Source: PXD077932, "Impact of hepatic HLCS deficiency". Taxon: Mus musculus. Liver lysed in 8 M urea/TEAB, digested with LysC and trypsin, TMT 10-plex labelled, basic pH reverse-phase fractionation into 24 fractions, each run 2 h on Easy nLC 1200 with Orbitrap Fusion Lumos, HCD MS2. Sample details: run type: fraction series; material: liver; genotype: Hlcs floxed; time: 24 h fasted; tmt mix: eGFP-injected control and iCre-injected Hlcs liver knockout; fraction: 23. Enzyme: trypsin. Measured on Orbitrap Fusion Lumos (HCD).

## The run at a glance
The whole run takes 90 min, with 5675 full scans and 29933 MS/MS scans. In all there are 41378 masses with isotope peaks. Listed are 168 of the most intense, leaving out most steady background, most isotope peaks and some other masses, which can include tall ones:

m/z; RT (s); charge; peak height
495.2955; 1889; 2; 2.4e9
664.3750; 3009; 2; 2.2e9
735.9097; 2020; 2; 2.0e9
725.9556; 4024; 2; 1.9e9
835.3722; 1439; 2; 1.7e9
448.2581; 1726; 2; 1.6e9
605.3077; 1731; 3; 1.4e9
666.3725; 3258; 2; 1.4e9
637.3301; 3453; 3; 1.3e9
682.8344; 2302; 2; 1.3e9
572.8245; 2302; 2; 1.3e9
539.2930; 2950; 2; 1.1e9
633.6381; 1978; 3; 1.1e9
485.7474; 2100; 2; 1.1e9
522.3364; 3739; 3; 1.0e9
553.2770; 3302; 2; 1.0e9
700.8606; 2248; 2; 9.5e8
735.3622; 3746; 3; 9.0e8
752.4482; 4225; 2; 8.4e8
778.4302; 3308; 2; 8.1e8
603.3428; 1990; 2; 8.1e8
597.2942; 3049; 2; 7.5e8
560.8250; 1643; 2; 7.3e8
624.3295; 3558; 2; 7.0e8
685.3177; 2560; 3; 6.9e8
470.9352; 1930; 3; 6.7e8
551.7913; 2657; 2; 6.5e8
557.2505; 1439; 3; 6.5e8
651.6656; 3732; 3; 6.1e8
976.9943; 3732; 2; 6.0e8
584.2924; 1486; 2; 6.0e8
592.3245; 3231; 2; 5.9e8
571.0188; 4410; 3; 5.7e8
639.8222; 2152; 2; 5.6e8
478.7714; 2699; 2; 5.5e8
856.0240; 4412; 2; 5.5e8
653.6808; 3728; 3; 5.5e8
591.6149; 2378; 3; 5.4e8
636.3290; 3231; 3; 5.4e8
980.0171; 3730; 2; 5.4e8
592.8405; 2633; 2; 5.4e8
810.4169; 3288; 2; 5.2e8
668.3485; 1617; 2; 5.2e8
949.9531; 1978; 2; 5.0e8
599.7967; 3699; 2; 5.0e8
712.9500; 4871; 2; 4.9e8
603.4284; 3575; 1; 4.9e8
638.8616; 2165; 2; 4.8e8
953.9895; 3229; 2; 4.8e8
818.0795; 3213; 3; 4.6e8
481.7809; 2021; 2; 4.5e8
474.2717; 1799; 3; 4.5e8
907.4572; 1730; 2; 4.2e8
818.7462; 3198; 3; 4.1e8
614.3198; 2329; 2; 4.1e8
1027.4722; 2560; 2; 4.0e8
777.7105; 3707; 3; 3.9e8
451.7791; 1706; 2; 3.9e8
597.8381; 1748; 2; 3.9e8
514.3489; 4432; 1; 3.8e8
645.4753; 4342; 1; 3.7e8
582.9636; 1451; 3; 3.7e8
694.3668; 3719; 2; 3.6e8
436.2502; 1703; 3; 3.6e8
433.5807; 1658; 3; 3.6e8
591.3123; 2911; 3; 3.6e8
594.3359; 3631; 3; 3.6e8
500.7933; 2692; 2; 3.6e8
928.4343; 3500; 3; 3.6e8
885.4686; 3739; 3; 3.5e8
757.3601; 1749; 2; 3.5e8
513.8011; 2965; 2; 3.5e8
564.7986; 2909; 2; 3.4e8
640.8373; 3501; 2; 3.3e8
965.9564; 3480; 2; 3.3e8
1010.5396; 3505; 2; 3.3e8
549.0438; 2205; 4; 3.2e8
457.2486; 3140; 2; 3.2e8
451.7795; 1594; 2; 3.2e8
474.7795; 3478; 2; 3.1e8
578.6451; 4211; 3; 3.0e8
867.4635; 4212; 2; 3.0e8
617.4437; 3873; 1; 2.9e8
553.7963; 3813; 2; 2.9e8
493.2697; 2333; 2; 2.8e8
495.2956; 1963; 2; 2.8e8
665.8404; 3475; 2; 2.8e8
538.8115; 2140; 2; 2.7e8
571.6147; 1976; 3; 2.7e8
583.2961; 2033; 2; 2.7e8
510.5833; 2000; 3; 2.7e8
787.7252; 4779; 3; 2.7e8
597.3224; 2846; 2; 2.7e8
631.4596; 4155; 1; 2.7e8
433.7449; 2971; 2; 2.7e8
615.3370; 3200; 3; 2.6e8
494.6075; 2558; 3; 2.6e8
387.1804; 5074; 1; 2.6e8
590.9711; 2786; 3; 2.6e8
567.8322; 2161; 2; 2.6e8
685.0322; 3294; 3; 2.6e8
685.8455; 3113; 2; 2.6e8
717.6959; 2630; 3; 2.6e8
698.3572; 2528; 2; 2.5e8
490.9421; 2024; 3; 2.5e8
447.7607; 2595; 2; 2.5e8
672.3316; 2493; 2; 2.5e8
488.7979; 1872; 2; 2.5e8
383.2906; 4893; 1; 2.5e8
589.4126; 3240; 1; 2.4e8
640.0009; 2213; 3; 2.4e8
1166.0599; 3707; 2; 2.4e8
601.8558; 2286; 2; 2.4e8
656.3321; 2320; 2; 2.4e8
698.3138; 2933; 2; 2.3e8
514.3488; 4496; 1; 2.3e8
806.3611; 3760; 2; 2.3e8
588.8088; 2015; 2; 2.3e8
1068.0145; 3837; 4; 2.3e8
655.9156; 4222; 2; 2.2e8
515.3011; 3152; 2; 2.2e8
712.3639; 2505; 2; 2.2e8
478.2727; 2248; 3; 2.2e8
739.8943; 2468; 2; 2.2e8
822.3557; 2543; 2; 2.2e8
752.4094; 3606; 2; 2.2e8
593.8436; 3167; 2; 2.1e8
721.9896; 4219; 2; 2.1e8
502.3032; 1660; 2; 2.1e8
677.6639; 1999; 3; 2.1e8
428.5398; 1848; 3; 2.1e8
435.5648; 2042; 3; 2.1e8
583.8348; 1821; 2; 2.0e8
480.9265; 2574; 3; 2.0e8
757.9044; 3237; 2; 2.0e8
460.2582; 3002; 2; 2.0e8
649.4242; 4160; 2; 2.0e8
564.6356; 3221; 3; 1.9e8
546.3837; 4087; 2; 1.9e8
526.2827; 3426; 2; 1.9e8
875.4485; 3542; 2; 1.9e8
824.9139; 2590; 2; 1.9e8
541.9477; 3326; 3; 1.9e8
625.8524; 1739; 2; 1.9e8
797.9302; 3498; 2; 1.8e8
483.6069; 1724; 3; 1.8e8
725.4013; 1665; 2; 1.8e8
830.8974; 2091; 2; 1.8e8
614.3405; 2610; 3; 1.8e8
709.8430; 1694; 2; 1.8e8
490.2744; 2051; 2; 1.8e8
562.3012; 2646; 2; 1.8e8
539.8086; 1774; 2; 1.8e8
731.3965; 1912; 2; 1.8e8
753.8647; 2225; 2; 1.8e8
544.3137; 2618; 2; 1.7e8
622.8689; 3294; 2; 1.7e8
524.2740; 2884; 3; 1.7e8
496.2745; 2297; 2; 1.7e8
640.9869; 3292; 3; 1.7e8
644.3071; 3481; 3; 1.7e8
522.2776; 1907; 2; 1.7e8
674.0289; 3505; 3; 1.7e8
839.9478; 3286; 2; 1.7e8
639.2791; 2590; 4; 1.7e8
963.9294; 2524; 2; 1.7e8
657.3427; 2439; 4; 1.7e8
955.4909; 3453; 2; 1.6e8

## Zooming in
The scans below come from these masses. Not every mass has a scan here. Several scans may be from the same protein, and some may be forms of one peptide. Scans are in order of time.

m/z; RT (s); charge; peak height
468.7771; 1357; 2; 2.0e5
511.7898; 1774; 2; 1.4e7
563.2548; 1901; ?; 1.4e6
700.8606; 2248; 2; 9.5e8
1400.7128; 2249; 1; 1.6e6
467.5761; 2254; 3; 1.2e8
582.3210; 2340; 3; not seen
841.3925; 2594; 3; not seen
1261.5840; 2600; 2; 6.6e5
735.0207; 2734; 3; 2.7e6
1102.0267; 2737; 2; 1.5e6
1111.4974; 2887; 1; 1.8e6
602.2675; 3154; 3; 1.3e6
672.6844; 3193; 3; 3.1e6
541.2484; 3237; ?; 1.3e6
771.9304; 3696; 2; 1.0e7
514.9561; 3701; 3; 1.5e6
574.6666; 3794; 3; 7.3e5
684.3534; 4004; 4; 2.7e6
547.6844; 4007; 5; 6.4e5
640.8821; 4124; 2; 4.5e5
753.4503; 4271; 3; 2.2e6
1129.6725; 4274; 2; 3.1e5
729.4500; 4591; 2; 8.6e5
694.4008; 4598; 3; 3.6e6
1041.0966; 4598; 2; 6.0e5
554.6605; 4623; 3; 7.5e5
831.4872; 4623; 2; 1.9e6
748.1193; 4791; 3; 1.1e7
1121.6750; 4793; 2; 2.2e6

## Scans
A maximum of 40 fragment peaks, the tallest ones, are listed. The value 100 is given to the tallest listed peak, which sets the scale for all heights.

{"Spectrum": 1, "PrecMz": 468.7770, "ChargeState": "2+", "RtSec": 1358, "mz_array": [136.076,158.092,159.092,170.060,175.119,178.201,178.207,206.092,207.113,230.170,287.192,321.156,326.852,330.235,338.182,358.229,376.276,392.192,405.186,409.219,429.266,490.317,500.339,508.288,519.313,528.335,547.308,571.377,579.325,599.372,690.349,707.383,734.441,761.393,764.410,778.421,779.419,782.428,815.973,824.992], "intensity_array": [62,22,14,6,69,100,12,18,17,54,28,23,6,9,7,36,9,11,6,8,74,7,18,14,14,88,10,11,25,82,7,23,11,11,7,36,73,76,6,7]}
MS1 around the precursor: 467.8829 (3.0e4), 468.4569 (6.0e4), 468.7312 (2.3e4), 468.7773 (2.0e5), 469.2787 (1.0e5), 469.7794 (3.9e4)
Peak annotations:
mz,ion
136.076,imm(Y)
158.092,y1-NH3
175.119,y1
230.170,intact tag
287.192,b1
321.156,y2-NH3
338.182,y2
392.192,y3-NH3
409.219,y3
500.339,a4
528.335,b4
571.377,a5
599.372,b5
Leading candidate: [TMT6plex]-GGLAAYR, very weak

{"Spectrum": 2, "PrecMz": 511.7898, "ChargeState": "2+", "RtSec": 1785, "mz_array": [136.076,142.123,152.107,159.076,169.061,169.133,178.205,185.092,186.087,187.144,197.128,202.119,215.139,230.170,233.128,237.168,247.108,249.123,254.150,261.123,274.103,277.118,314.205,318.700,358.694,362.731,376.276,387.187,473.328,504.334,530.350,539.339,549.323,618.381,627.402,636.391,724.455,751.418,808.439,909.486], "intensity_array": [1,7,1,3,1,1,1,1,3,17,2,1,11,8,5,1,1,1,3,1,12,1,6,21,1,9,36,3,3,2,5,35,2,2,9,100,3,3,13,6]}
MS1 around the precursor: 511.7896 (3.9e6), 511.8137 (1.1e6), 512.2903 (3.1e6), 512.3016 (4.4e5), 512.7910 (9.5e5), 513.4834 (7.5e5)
Peak annotations:
mz,ion
136.076,imm(Y)
159.076,internal TG
187.144,a2
197.128,b2-H2O
215.139,b2
230.170,intact tag
233.128,internal PY-CO
254.150,b3-H2O
261.123,internal PY
274.103,internal TGD
376.276,y1
387.187,b4
539.339,y2
618.381,y3-H2O
636.391,y3
751.418,y4
808.439,y5
909.486,y6
Leading candidate: ITGDPYK[TMT6plex], very strong

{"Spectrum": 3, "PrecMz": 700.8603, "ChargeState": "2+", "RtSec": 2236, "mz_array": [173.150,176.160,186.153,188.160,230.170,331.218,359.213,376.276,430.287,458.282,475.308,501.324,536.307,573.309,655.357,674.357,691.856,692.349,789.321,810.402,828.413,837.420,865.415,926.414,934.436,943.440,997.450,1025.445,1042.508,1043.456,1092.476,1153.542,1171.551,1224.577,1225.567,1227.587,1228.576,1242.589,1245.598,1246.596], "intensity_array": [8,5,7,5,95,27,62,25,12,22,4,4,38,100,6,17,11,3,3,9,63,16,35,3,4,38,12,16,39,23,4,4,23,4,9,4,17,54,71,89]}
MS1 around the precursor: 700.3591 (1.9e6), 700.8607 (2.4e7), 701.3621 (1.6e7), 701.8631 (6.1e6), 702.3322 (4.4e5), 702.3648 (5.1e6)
Peak annotations:
mz,ion
230.170,intact tag
331.218,a1
359.213,b1
376.276,y1
430.287,a2
458.282,b2
536.307,y2
573.309,b3
691.856,precursor-H2O 2+
692.349,precursor-NH3 2+
810.402,y4-H2O
828.413,y4
837.420,a5
865.415,b5
926.414,y5-NH3
943.440,y5
997.450,a6
1025.445,b6
1042.508,y6
Leading candidate: [TMT6plex]-EVDEYC[Carbamidomethyl]K[TMT6plex], very strong

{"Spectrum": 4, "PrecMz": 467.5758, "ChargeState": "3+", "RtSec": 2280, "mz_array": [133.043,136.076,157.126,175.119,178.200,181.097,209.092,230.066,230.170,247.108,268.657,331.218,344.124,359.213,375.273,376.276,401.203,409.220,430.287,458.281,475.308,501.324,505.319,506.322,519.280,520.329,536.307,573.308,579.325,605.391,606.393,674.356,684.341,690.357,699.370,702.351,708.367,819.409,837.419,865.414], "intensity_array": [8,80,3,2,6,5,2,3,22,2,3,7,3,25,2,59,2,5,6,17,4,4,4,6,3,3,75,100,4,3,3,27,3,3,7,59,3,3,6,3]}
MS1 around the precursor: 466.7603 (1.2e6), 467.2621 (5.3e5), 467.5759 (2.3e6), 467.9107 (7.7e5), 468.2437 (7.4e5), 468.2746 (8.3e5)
Same neutral mass as scan 3, at another charge. Shared peaks include that scan's b1, b2, b3, b5, y1 and y2.
Peak annotations:
mz,ion
133.043,imm(C(cam))
136.076,imm(Y)
230.170,intact tag
268.657,y2 2+
331.218,a1
359.213,b1
376.276,y1
430.287,a2
458.281,b2
519.280,y2-NH3
536.307,y2
573.308,b3
674.356,a4
684.341,b4-H2O
699.370,y3
702.351,b4
837.419,a5
865.414,b5
Leading candidate: [TMT6plex]-EVDEYC[Carbamidomethyl]K[TMT6plex], very strong

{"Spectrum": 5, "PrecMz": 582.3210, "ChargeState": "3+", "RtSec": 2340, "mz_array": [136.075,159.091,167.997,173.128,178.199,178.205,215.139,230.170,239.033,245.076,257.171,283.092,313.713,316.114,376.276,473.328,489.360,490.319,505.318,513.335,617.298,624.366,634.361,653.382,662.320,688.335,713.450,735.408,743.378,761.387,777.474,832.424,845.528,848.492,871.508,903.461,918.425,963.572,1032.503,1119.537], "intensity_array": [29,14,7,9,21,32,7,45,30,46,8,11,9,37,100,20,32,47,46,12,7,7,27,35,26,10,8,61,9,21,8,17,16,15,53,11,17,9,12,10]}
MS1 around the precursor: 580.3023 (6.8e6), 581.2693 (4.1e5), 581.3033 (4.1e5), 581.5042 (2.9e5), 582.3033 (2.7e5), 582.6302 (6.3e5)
Peak annotations:
mz,ion
230.170,intact tag
313.713,y3 2+
376.276,y1
489.360,y2
662.320,b4
713.450,y4
743.378,b5-H2O
761.387,b5
832.424,b6
903.461,b7
1032.503,b8
1119.537,b9
Leading candidate: [TMT6plex]-SESEVAAESHLK[TMT6plex], very strong

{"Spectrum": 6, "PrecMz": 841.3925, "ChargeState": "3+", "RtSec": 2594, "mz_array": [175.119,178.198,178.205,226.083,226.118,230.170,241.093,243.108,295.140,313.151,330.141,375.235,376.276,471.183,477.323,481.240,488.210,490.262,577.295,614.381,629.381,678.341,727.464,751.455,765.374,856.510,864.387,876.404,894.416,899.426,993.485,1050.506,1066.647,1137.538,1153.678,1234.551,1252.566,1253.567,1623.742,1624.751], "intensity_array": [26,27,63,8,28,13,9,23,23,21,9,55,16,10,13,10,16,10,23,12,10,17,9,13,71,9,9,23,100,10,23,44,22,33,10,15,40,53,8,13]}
Peak annotations:
mz,ion
175.119,y1
226.118,internal PQ
243.108,internal NQ
295.140,internal QSP-H2O
313.151,internal QSP
330.141,internal NQS
375.235,y3
471.183,b5-NH3
488.210,b5
490.262,y4
577.295,y5
678.341,y6
765.374,y7
876.404,y8-H2O
894.416,y8
899.426,b9
993.485,y9
1050.506,y10
1137.538,y11
1234.551,y12-H2O
1252.566,y12
1253.567,b14-NH3
1623.742,y17
1624.751,y17 iso1
Leading candidate: SANQSPQSVGGSGIDSGVESTSDSLR, very strong

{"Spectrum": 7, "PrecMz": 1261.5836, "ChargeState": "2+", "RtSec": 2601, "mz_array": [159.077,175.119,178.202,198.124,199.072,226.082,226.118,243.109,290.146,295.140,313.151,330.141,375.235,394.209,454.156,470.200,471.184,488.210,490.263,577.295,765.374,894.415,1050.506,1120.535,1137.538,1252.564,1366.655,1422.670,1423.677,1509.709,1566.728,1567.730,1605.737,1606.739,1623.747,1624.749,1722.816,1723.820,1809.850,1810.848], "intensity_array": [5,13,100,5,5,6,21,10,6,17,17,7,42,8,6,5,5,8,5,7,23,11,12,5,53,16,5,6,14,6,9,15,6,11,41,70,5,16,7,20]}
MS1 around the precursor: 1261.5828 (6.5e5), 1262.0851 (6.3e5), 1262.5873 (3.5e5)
The same neutral mass as scan 6, at another charge and at about the same time. The peaks in common include scan 6's y4, y5, y7, y8, y10, y11, y12 and y17.
Peak annotations:
mz,ion
159.077,b2
175.119,y1
198.124,internal PQ-CO
226.118,internal PQ
243.109,internal NQ
295.140,internal QSP-H2O
313.151,internal QSP
330.141,internal NQS
375.235,y3
470.200,b5-H2O
471.184,b5-NH3
488.210,b5
490.263,y4
577.295,y5
765.374,y7
894.415,y8
1050.506,y10
1137.538,y11
1252.564,y12
1422.670,y14
1509.709,y15
1566.728,y16
1567.730,y16 iso1
1605.737,y17-H2O
1606.739,y17-H2O iso1
1623.747,y17
1624.749,y17 iso1
1722.816,y18
1809.850,y19
Leading candidate: SANQSPQSVGGSGIDSGVESTSDSLR, very strong

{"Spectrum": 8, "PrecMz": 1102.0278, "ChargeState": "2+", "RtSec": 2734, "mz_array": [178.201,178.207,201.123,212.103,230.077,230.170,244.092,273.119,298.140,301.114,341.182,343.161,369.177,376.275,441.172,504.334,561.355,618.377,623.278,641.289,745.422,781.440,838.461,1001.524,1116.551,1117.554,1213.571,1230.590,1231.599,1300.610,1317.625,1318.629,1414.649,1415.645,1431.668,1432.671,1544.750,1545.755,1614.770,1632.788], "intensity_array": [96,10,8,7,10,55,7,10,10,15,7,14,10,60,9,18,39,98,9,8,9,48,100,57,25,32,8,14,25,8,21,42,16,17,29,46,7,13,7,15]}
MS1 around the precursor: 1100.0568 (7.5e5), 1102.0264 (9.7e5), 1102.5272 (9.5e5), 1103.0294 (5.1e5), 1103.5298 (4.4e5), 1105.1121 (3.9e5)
Peak annotations:
mz,ion
201.123,internal SL
230.077,internal ND
230.170,intact tag
244.092,internal GDA
301.114,internal GGDA
343.161,b4
376.275,y1
504.334,y2
561.355,y3
618.377,y4
641.289,b8-H2O
781.440,y5
838.461,y6
1001.524,y7
1116.551,y8
1117.554,y8 iso1
1213.571,y9-NH3
1230.590,y9
1300.610,y10-NH3
1317.625,y10
1414.649,y11-NH3
1415.645,y11-NH3 iso1
1431.668,y11
1432.671,y11 iso1
1544.750,y12
1545.755,y12 iso1
1614.770,y13-NH3
Leading candidate: IGGDAGTSLNSNDYGYGGQK[TMT6plex], very strong

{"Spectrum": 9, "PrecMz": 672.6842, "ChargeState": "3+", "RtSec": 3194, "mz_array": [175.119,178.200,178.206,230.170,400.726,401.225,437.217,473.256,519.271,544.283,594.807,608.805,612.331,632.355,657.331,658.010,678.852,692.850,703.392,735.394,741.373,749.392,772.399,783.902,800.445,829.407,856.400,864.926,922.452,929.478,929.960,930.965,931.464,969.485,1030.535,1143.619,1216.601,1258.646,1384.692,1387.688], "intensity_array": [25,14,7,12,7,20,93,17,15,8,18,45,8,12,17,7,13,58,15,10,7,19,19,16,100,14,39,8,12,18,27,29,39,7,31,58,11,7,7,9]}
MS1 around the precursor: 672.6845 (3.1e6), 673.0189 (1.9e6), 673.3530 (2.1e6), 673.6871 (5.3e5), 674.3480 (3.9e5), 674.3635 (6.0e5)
Peak annotations:
mz,ion
175.119,y1
230.170,intact tag
400.726,y7 2+
437.217,b6 2+
473.256,b3
519.271,y4
544.283,b8 2+
608.805,b9 2+
612.331,b4-NH3
632.355,y5
657.331,b10 2+
692.850,b11 2+
703.392,y6
741.373,b5-NH3
749.392,b12 2+
772.399,y13 2+
800.445,y7
829.407,b13 2+
856.400,b6-NH3
864.926,b14 2+
969.485,b7-NH3
1030.535,y9
1143.619,y10
1216.601,b9
1258.646,y11
1384.692,b11
1387.688,y12
Leading candidate: [TMT6plex]-AGDREDITEPAIC[Carbamidomethyl]ALR, very strong

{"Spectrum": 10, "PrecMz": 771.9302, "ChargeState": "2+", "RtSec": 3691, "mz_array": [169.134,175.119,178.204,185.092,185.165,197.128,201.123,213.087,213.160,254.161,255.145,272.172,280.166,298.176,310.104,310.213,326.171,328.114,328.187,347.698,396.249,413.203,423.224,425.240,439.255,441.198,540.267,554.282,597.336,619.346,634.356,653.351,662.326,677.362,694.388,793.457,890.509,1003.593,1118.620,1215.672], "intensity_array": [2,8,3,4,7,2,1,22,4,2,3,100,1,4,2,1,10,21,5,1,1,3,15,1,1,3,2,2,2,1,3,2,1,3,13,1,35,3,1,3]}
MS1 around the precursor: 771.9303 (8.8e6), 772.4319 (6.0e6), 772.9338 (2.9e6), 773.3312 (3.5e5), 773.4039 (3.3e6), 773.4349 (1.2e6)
Peak annotations:
mz,ion
169.134,internal PV-CO
175.119,y1
185.092,internal DP-CO
185.165,a2
197.128,internal PV
213.087,internal DP
213.160,b2
254.161,y2-H2O
255.145,y2-NH3
272.172,y2
310.213,internal IPV
326.171,internal PDI
328.114,internal DPD
328.187,b3
423.224,internal PDIP
425.240,b4
441.198,internal DPDI
540.267,b5
597.336,y5
619.346,internal PDIPVP
653.351,b6
677.362,y6-NH3
694.388,y6
793.457,y7
890.509,y8
1003.593,y9
1118.620,y10
1215.672,y11
Leading candidate: LVDPDIPVPPIDPR, very strong

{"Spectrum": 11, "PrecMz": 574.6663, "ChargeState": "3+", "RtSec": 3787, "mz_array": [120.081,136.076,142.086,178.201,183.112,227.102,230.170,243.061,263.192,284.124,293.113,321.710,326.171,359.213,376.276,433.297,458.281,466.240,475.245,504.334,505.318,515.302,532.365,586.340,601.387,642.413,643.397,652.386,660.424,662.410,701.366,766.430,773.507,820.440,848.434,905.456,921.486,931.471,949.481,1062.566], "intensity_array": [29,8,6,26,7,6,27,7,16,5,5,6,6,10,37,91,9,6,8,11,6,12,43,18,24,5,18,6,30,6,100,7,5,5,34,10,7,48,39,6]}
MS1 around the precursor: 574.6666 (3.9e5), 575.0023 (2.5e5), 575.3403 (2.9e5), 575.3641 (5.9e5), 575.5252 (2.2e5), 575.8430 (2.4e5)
Peak annotations:
mz,ion
120.081,imm(F)
230.170,intact tag
359.213,b1
376.276,y1
433.297,y2
458.281,b2
515.302,b3
532.365,y3
586.340,b4
642.413,y4-H2O
643.397,y4-NH3
660.424,y4
701.366,b5
773.507,y5
820.440,a6
848.434,b6
921.486,a7
931.471,b7-H2O
949.481,b7
1062.566,b8
Leading candidate: [TMT6plex]-EVGADFTIQVGK[TMT6plex], very strong

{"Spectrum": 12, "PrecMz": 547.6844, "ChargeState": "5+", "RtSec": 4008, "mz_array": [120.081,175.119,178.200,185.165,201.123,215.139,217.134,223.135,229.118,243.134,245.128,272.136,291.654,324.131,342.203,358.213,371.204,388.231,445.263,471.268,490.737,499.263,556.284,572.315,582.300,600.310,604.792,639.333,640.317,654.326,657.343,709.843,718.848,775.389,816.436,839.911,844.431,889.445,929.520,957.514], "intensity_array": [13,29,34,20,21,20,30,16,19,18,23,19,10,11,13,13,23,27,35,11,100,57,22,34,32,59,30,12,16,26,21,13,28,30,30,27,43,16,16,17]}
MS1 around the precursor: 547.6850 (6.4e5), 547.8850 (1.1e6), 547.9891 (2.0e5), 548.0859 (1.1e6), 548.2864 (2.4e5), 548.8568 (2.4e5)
Peak annotations:
mz,ion
120.081,imm(F)
175.119,y1
201.123,internal VE-CO
215.139,internal EL-CO
217.134,internal PF-CO
223.135,y4 2+
229.118,internal VE
243.134,internal EL
245.128,internal PF
272.136,b2
291.654,b5-H2O 2+
324.131,internal GHE
342.203,internal LVE
358.213,internal PFL
371.204,b3
445.263,y4
471.268,a4
490.737,y9 2+
499.263,b4
572.315,a5
582.300,b5-H2O
600.310,b5
604.792,y11 2+
639.333,y6-H2O
640.317,y6-NH3
654.326,y12 2+
657.343,y6
709.843,y13-H2O 2+
718.848,y13 2+
775.389,y14 2+
816.436,a7
839.911,y15 2+
844.431,b7
889.445,y16 2+
929.520,a8
957.514,b8
Leading candidate: RDVQTPFLVELEVLDGHEPDGGRR, very strong

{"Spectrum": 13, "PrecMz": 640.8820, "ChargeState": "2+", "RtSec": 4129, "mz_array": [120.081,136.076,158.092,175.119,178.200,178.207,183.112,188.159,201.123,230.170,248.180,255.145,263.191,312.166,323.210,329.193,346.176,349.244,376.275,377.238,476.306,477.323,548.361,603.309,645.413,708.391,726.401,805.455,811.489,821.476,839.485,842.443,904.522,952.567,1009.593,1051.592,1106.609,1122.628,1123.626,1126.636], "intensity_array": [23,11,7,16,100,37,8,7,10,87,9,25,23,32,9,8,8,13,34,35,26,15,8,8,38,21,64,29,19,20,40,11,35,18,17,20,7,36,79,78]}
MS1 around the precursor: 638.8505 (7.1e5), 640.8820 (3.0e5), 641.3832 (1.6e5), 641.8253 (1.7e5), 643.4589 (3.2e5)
Peak annotations:
mz,ion
120.081,imm(F)
136.076,imm(Y)
158.092,y1-NH3
175.119,y1
183.112,internal SL-H2O
201.123,internal SL
230.170,intact tag
255.145,y2-NH3
312.166,y3-NH3
329.193,y3
349.244,a1
377.238,b1
476.306,b2
708.391,b4-H2O
726.401,b4
805.455,y7
811.489,a5
821.476,b5-H2O
839.485,b5
904.522,y8
952.567,b6
1009.593,b7
Leading candidate: [TMT6plex]-FVYSLLGPR, very strong

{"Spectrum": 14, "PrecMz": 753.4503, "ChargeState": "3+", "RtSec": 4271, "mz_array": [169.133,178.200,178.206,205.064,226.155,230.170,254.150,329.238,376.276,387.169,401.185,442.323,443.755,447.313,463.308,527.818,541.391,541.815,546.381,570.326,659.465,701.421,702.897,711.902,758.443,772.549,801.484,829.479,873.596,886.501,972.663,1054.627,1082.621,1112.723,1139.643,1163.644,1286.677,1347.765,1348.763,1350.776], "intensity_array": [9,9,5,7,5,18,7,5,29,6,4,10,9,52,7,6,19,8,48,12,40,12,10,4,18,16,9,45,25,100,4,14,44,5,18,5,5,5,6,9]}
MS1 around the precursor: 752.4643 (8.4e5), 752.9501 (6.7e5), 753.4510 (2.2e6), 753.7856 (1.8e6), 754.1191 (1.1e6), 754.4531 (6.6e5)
Peak annotations:
mz,ion
205.064,internal GM[Oxidation]
230.170,intact tag
254.150,internal GPV
329.238,b1
376.276,y1
401.185,internal PVGM[Oxidation]
442.323,b2
447.313,y2
541.391,b3
546.381,y3
659.465,y4
701.421,b4
758.443,b5
772.549,y5
801.484,a6
829.479,b6
873.596,y6
886.501,b7
972.663,y7
1054.627,a9
1082.621,b9
1112.723,y9-CH4SO
1139.643,b10
1286.677,b11
Leading candidate: [TMT6plex]-VLVC[Carbamidomethyl]GAGPVGM[Oxidation]VTLLVAK[TMT6plex], very strong

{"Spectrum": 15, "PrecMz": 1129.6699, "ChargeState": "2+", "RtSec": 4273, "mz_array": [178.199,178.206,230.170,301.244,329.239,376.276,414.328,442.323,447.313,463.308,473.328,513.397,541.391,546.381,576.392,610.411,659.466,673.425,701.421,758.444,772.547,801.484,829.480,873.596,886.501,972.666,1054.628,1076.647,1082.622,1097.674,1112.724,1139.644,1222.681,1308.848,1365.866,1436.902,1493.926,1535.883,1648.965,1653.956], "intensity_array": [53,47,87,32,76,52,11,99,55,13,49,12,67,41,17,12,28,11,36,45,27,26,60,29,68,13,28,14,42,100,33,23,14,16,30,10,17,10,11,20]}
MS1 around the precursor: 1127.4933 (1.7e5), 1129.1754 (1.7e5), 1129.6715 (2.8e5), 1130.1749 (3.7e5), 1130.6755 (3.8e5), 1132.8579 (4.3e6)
Same neutral mass as scan 14, at another charge and at about the same time. Recurring here: scan 14's b10, y1, y2, y3, y4, y5, y6 and y7.
Peak annotations:
mz,ion
230.170,intact tag
301.244,a1
329.239,b1
376.276,y1
414.328,a2
442.323,b2
447.313,y2
513.397,a3
541.391,b3
546.381,y3
659.466,y4
673.425,a4
701.421,b4
758.444,b5
772.547,y5
801.484,a6
829.480,b6
873.596,y6
886.501,b7
972.666,y7
1054.628,a9
1082.622,b9
1097.674,precursor-CH4SO 2+
1112.724,y9-CH4SO
1139.644,b10
1222.681,b11-CH4SO
1308.848,y11-CH4SO
1365.866,y12-CH4SO
1436.902,y13-CH4SO
1493.926,y14-CH4SO
1535.883,b14-CH4SO
1648.965,b15-CH4SO
1653.956,y15-CH4SO
Leading candidate: [TMT6plex]-VLVC[Carbamidomethyl]GAGPVGM[Oxidation]VTLLVAK[TMT6plex], very strong

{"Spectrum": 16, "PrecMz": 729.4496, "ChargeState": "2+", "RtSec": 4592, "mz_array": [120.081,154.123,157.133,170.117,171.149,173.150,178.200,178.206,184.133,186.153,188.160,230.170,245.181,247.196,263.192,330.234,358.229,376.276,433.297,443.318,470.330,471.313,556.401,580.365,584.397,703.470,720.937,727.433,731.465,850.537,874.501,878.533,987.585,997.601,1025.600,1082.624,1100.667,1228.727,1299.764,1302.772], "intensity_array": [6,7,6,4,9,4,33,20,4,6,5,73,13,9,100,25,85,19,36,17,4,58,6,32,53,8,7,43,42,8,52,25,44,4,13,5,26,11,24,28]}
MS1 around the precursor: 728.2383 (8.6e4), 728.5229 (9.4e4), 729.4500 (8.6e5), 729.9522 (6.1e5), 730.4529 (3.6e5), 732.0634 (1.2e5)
Peak annotations:
mz,ion
120.081,imm(F)
230.170,intact tag
330.234,a1
358.229,b1
376.276,y1
433.297,y2
443.318,a2
471.313,b2
556.401,a3
580.365,y3
584.397,b3
703.470,a4
720.937,precursor-NH3 2+
727.433,y4
731.465,b4
850.537,a5
874.501,y5
878.533,b5
987.585,y6
997.601,a6
1025.600,b6
1082.624,b7
1100.667,y7
Leading candidate: [TMT6plex]-QILFFFGK[TMT6plex], very strong

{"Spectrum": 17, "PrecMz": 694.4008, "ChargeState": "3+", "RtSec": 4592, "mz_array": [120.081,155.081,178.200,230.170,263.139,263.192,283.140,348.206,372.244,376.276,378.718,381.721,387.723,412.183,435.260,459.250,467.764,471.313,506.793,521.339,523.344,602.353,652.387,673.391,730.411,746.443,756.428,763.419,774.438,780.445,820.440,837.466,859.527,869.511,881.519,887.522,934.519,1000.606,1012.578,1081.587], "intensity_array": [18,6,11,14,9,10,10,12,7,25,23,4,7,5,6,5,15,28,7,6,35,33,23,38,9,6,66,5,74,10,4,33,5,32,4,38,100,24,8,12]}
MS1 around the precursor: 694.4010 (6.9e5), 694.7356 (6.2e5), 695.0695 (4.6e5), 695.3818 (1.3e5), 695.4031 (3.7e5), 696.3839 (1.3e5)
Peak annotations:
mz,ion
120.081,imm(F)
155.081,internal PG
230.170,intact tag
283.140,internal PGQ
372.244,b2
376.276,y1
381.721,y4-H2O 2+
412.183,internal PGQE
459.250,y6-NH3 2+
467.764,y6 2+
471.313,b3
523.344,y2
602.353,b4
652.387,y3
673.391,b5
746.443,a6
756.428,b6-H2O
763.419,y4-NH3
774.438,b6
780.445,y4
820.440,y5-NH3
837.466,y5
859.527,a7
869.511,b7-H2O
887.522,b7
934.519,y6
1000.606,b8
1081.587,y7
Leading candidate: [TMT6plex]-AAVMATLLFPGQEFK[TMT6plex], very strong

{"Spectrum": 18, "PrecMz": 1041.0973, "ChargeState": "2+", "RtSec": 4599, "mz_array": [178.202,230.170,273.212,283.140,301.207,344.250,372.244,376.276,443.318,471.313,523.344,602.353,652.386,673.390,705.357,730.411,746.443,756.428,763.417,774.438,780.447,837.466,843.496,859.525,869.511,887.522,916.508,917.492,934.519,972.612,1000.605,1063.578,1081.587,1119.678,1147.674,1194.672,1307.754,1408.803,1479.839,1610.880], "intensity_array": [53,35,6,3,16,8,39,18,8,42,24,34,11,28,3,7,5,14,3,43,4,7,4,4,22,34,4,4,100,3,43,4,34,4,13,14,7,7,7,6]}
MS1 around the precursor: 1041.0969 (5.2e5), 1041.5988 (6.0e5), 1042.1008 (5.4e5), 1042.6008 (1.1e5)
Same neutral mass as scan 17, in a different charge state and at about the same time. Shared peaks include scan 17's b8, y1, y2, y3, y4, y5, y6 and y7.
Peak annotations:
mz,ion
230.170,intact tag
273.212,a1
283.140,internal PGQ
301.207,b1
344.250,a2
372.244,b2
376.276,y1
443.318,a3
471.313,b3
523.344,y2
602.353,b4
652.386,y3
673.390,b5
746.443,a6
756.428,b6-H2O
763.417,y4-NH3
774.438,b6
780.447,y4
837.466,y5
859.525,a7
869.511,b7-H2O
887.522,b7
916.508,y6-H2O
917.492,y6-NH3
934.519,y6
972.612,a8
1000.605,b8
1063.578,y7-H2O
1081.587,y7
1119.678,a9
1147.674,b9
1194.672,y8
1307.754,y9
1408.803,y10
1479.839,y11
1610.880,y12
Leading candidate: [TMT6plex]-AAVMATLLFPGQEFK[TMT6plex], very strong

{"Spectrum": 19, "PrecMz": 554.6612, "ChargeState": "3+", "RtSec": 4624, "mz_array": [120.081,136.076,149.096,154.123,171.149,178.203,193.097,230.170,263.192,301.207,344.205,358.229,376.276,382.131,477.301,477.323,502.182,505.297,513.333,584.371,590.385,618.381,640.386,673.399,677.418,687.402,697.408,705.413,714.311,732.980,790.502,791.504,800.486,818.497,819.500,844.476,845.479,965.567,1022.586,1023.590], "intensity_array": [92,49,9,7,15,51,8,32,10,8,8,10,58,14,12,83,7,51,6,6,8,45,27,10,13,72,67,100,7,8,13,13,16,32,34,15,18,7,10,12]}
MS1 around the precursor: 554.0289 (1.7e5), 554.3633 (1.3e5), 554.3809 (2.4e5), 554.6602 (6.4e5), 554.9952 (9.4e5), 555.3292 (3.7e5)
Peak annotations:
mz,ion
120.081,imm(F)
136.076,imm(Y)
230.170,intact tag
301.207,b1
358.229,b2
376.276,y1
477.301,a3
477.323,y2
505.297,b3
590.385,a4
618.381,b4
640.386,y3
677.418,a5
687.402,b5-H2O
697.408,y4
705.413,b5
790.502,a6
800.486,b6-H2O
818.497,b6
844.476,y5
965.567,b7
1022.586,b8
1023.590,b8 iso1
Leading candidate: [TMT6plex]-AGFLSLFGYTK[TMT6plex], very strong

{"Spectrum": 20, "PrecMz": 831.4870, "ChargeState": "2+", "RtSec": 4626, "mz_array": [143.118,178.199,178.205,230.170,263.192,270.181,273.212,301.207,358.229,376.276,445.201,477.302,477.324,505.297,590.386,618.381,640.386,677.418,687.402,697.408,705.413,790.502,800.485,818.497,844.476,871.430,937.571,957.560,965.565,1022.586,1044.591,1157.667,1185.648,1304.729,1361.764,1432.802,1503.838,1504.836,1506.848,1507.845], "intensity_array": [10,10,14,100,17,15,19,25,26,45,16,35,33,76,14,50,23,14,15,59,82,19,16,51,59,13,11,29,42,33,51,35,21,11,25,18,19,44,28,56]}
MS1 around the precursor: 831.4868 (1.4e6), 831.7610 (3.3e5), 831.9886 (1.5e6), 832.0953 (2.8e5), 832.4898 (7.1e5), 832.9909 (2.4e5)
The same neutral mass as scan 19, at another charge and at about the same time. Shared peaks include scan 19's b6, b7, b8, y1, y2, y3, y4 and y5.
Peak annotations:
mz,ion
230.170,intact tag
273.212,a1
301.207,b1
358.229,b2
376.276,y1
477.302,a3
477.324,y2
505.297,b3
590.386,a4
618.381,b4
640.386,y3
677.418,a5
687.402,b5-H2O
697.408,y4
705.413,b5
790.502,a6
800.485,b6-H2O
818.497,b6
844.476,y5
937.571,a7
957.560,y6
965.565,b7
1022.586,b8
1044.591,y7
1157.667,y8
1185.648,b9
1361.764,y10
Leading candidate: [TMT6plex]-AGFLSLFGYTK[TMT6plex], very strong

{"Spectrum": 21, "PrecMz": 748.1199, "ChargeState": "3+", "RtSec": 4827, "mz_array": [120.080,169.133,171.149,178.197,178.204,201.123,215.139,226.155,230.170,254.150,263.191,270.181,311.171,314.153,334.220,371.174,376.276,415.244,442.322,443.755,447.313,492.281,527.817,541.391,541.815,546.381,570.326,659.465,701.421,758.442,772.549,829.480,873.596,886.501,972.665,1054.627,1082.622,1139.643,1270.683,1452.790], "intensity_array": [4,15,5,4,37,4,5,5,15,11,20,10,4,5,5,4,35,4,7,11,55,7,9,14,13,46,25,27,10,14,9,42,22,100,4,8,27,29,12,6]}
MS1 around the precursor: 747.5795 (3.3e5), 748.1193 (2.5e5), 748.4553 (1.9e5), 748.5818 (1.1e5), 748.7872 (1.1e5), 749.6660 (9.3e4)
Against scan 15, this peptide measures about 15.99 Da lighter. Shared peaks include scan 15's b10, y1, y2, y3, y4, y5, y6 and y7.
Peak annotations:
mz,ion
201.123,internal VT
215.139,internal TL
230.170,intact tag
254.150,internal GPV
311.171,internal GPVG
376.276,y1
442.322,b2
447.313,y2
541.391,b3
546.381,y3
659.465,y4
701.421,b4
758.442,b5
772.549,y5
829.480,b6
873.596,y6
886.501,b7
972.665,y7
1054.627,a9
1082.622,b9
1139.643,b10
1270.683,b11
1452.790,b13-H2O
Leading candidate: [TMT6plex]-VLVC[Carbamidomethyl]GAGPVGMVTLLVAK[TMT6plex], very strong

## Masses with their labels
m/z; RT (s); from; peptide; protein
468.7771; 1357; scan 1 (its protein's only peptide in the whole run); [TMT6plex]-GGLAAYR (only a guess); Npc1l1, if the peptide is right (rests on one peptide)
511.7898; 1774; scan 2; ITGDPYK[TMT6plex]; Fubp1
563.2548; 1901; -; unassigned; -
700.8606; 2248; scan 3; [TMT6plex]-EVDEYC[Carbamidomethyl]K[TMT6plex]; Sord
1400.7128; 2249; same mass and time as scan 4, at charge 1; [TMT6plex]-EVDEYC[Carbamidomethyl]K[TMT6plex]; Sord
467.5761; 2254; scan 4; [TMT6plex]-EVDEYC[Carbamidomethyl]K[TMT6plex]; Sord
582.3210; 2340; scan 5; [TMT6plex]-SESEVAAESHLK[TMT6plex]; Pdia5
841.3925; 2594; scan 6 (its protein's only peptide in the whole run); SANQSPQSVGGSGIDSGVESTSDSLR; Lpin1 (rests on one peptide)
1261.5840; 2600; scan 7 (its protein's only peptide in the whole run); SANQSPQSVGGSGIDSGVESTSDSLR; Lpin1 (rests on one peptide)
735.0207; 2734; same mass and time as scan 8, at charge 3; IGGDAGTSLNSNDYGYGGQK[TMT6plex]; Fubp1
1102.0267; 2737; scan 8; IGGDAGTSLNSNDYGYGGQK[TMT6plex]; Fubp1
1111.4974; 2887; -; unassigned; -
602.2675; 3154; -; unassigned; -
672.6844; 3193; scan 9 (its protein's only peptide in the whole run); [TMT6plex]-AGDREDITEPAIC[Carbamidomethyl]ALR; Ctnnb1 (rests on one peptide)
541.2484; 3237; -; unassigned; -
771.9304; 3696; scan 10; LVDPDIPVPPIDPR; Cyp8b1
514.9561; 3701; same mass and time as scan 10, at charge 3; LVDPDIPVPPIDPR; Cyp8b1
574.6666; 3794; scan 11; [TMT6plex]-EVGADFTIQVGK[TMT6plex]; Sord
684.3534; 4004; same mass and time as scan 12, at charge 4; RDVQTPFLVELEVLDGHEPDGGRR; Acot4
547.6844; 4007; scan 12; RDVQTPFLVELEVLDGHEPDGGRR; Acot4
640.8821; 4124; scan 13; [TMT6plex]-FVYSLLGPR; Cyp8b1
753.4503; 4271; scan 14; [TMT6plex]-VLVC[Carbamidomethyl]GAGPVGM[Oxidation]VTLLVAK[TMT6plex]; Sord
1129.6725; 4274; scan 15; [TMT6plex]-VLVC[Carbamidomethyl]GAGPVGM[Oxidation]VTLLVAK[TMT6plex]; Sord
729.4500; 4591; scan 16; [TMT6plex]-QILFFFGK[TMT6plex]; Acot4
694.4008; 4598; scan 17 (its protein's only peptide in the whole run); [TMT6plex]-AAVMATLLFPGQEFK[TMT6plex]; Apip (rests on one peptide)
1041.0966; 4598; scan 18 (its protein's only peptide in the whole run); [TMT6plex]-AAVMATLLFPGQEFK[TMT6plex]; Apip (rests on one peptide)
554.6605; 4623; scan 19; [TMT6plex]-AGFLSLFGYTK[TMT6plex]; Cyp8b1
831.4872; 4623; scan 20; [TMT6plex]-AGFLSLFGYTK[TMT6plex]; Cyp8b1
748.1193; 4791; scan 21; [TMT6plex]-VLVC[Carbamidomethyl]GAGPVGMVTLLVAK[TMT6plex]; Sord
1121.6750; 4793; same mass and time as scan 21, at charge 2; [TMT6plex]-VLVC[Carbamidomethyl]GAGPVGMVTLLVAK[TMT6plex]; Sord

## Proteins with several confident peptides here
- Scans 2 and 8: 2 peptides of Far upstream element-binding protein 1 (Fubp1, Q91WJ8). These scans cover residues 41-60 and 233-239 of its 651 residues.
- Scans 3, 4, 11, 14, 15 and 21: 3 peptides of Sorbitol dehydrogenase (Sord, Q64442). These scans cover residues 101-107, 176-193 and 215-226 of its 357 residues.
- Scans 10, 13, 19 and 20: 3 peptides of 7-alpha-hydroxycholest-4-en-3-one 12-alpha-hydroxylase (Cyp8b1, O88962). These scans cover residues 179-189, 215-223 and 464-477 of its 500 residues.
- Scans 12 and 16: 2 peptides of Peroxisomal succinyl-coenzyme A thioesterase (Acot4, Q8BWN8). These scans cover residues 96-119 and 401-408 of its 421 residues.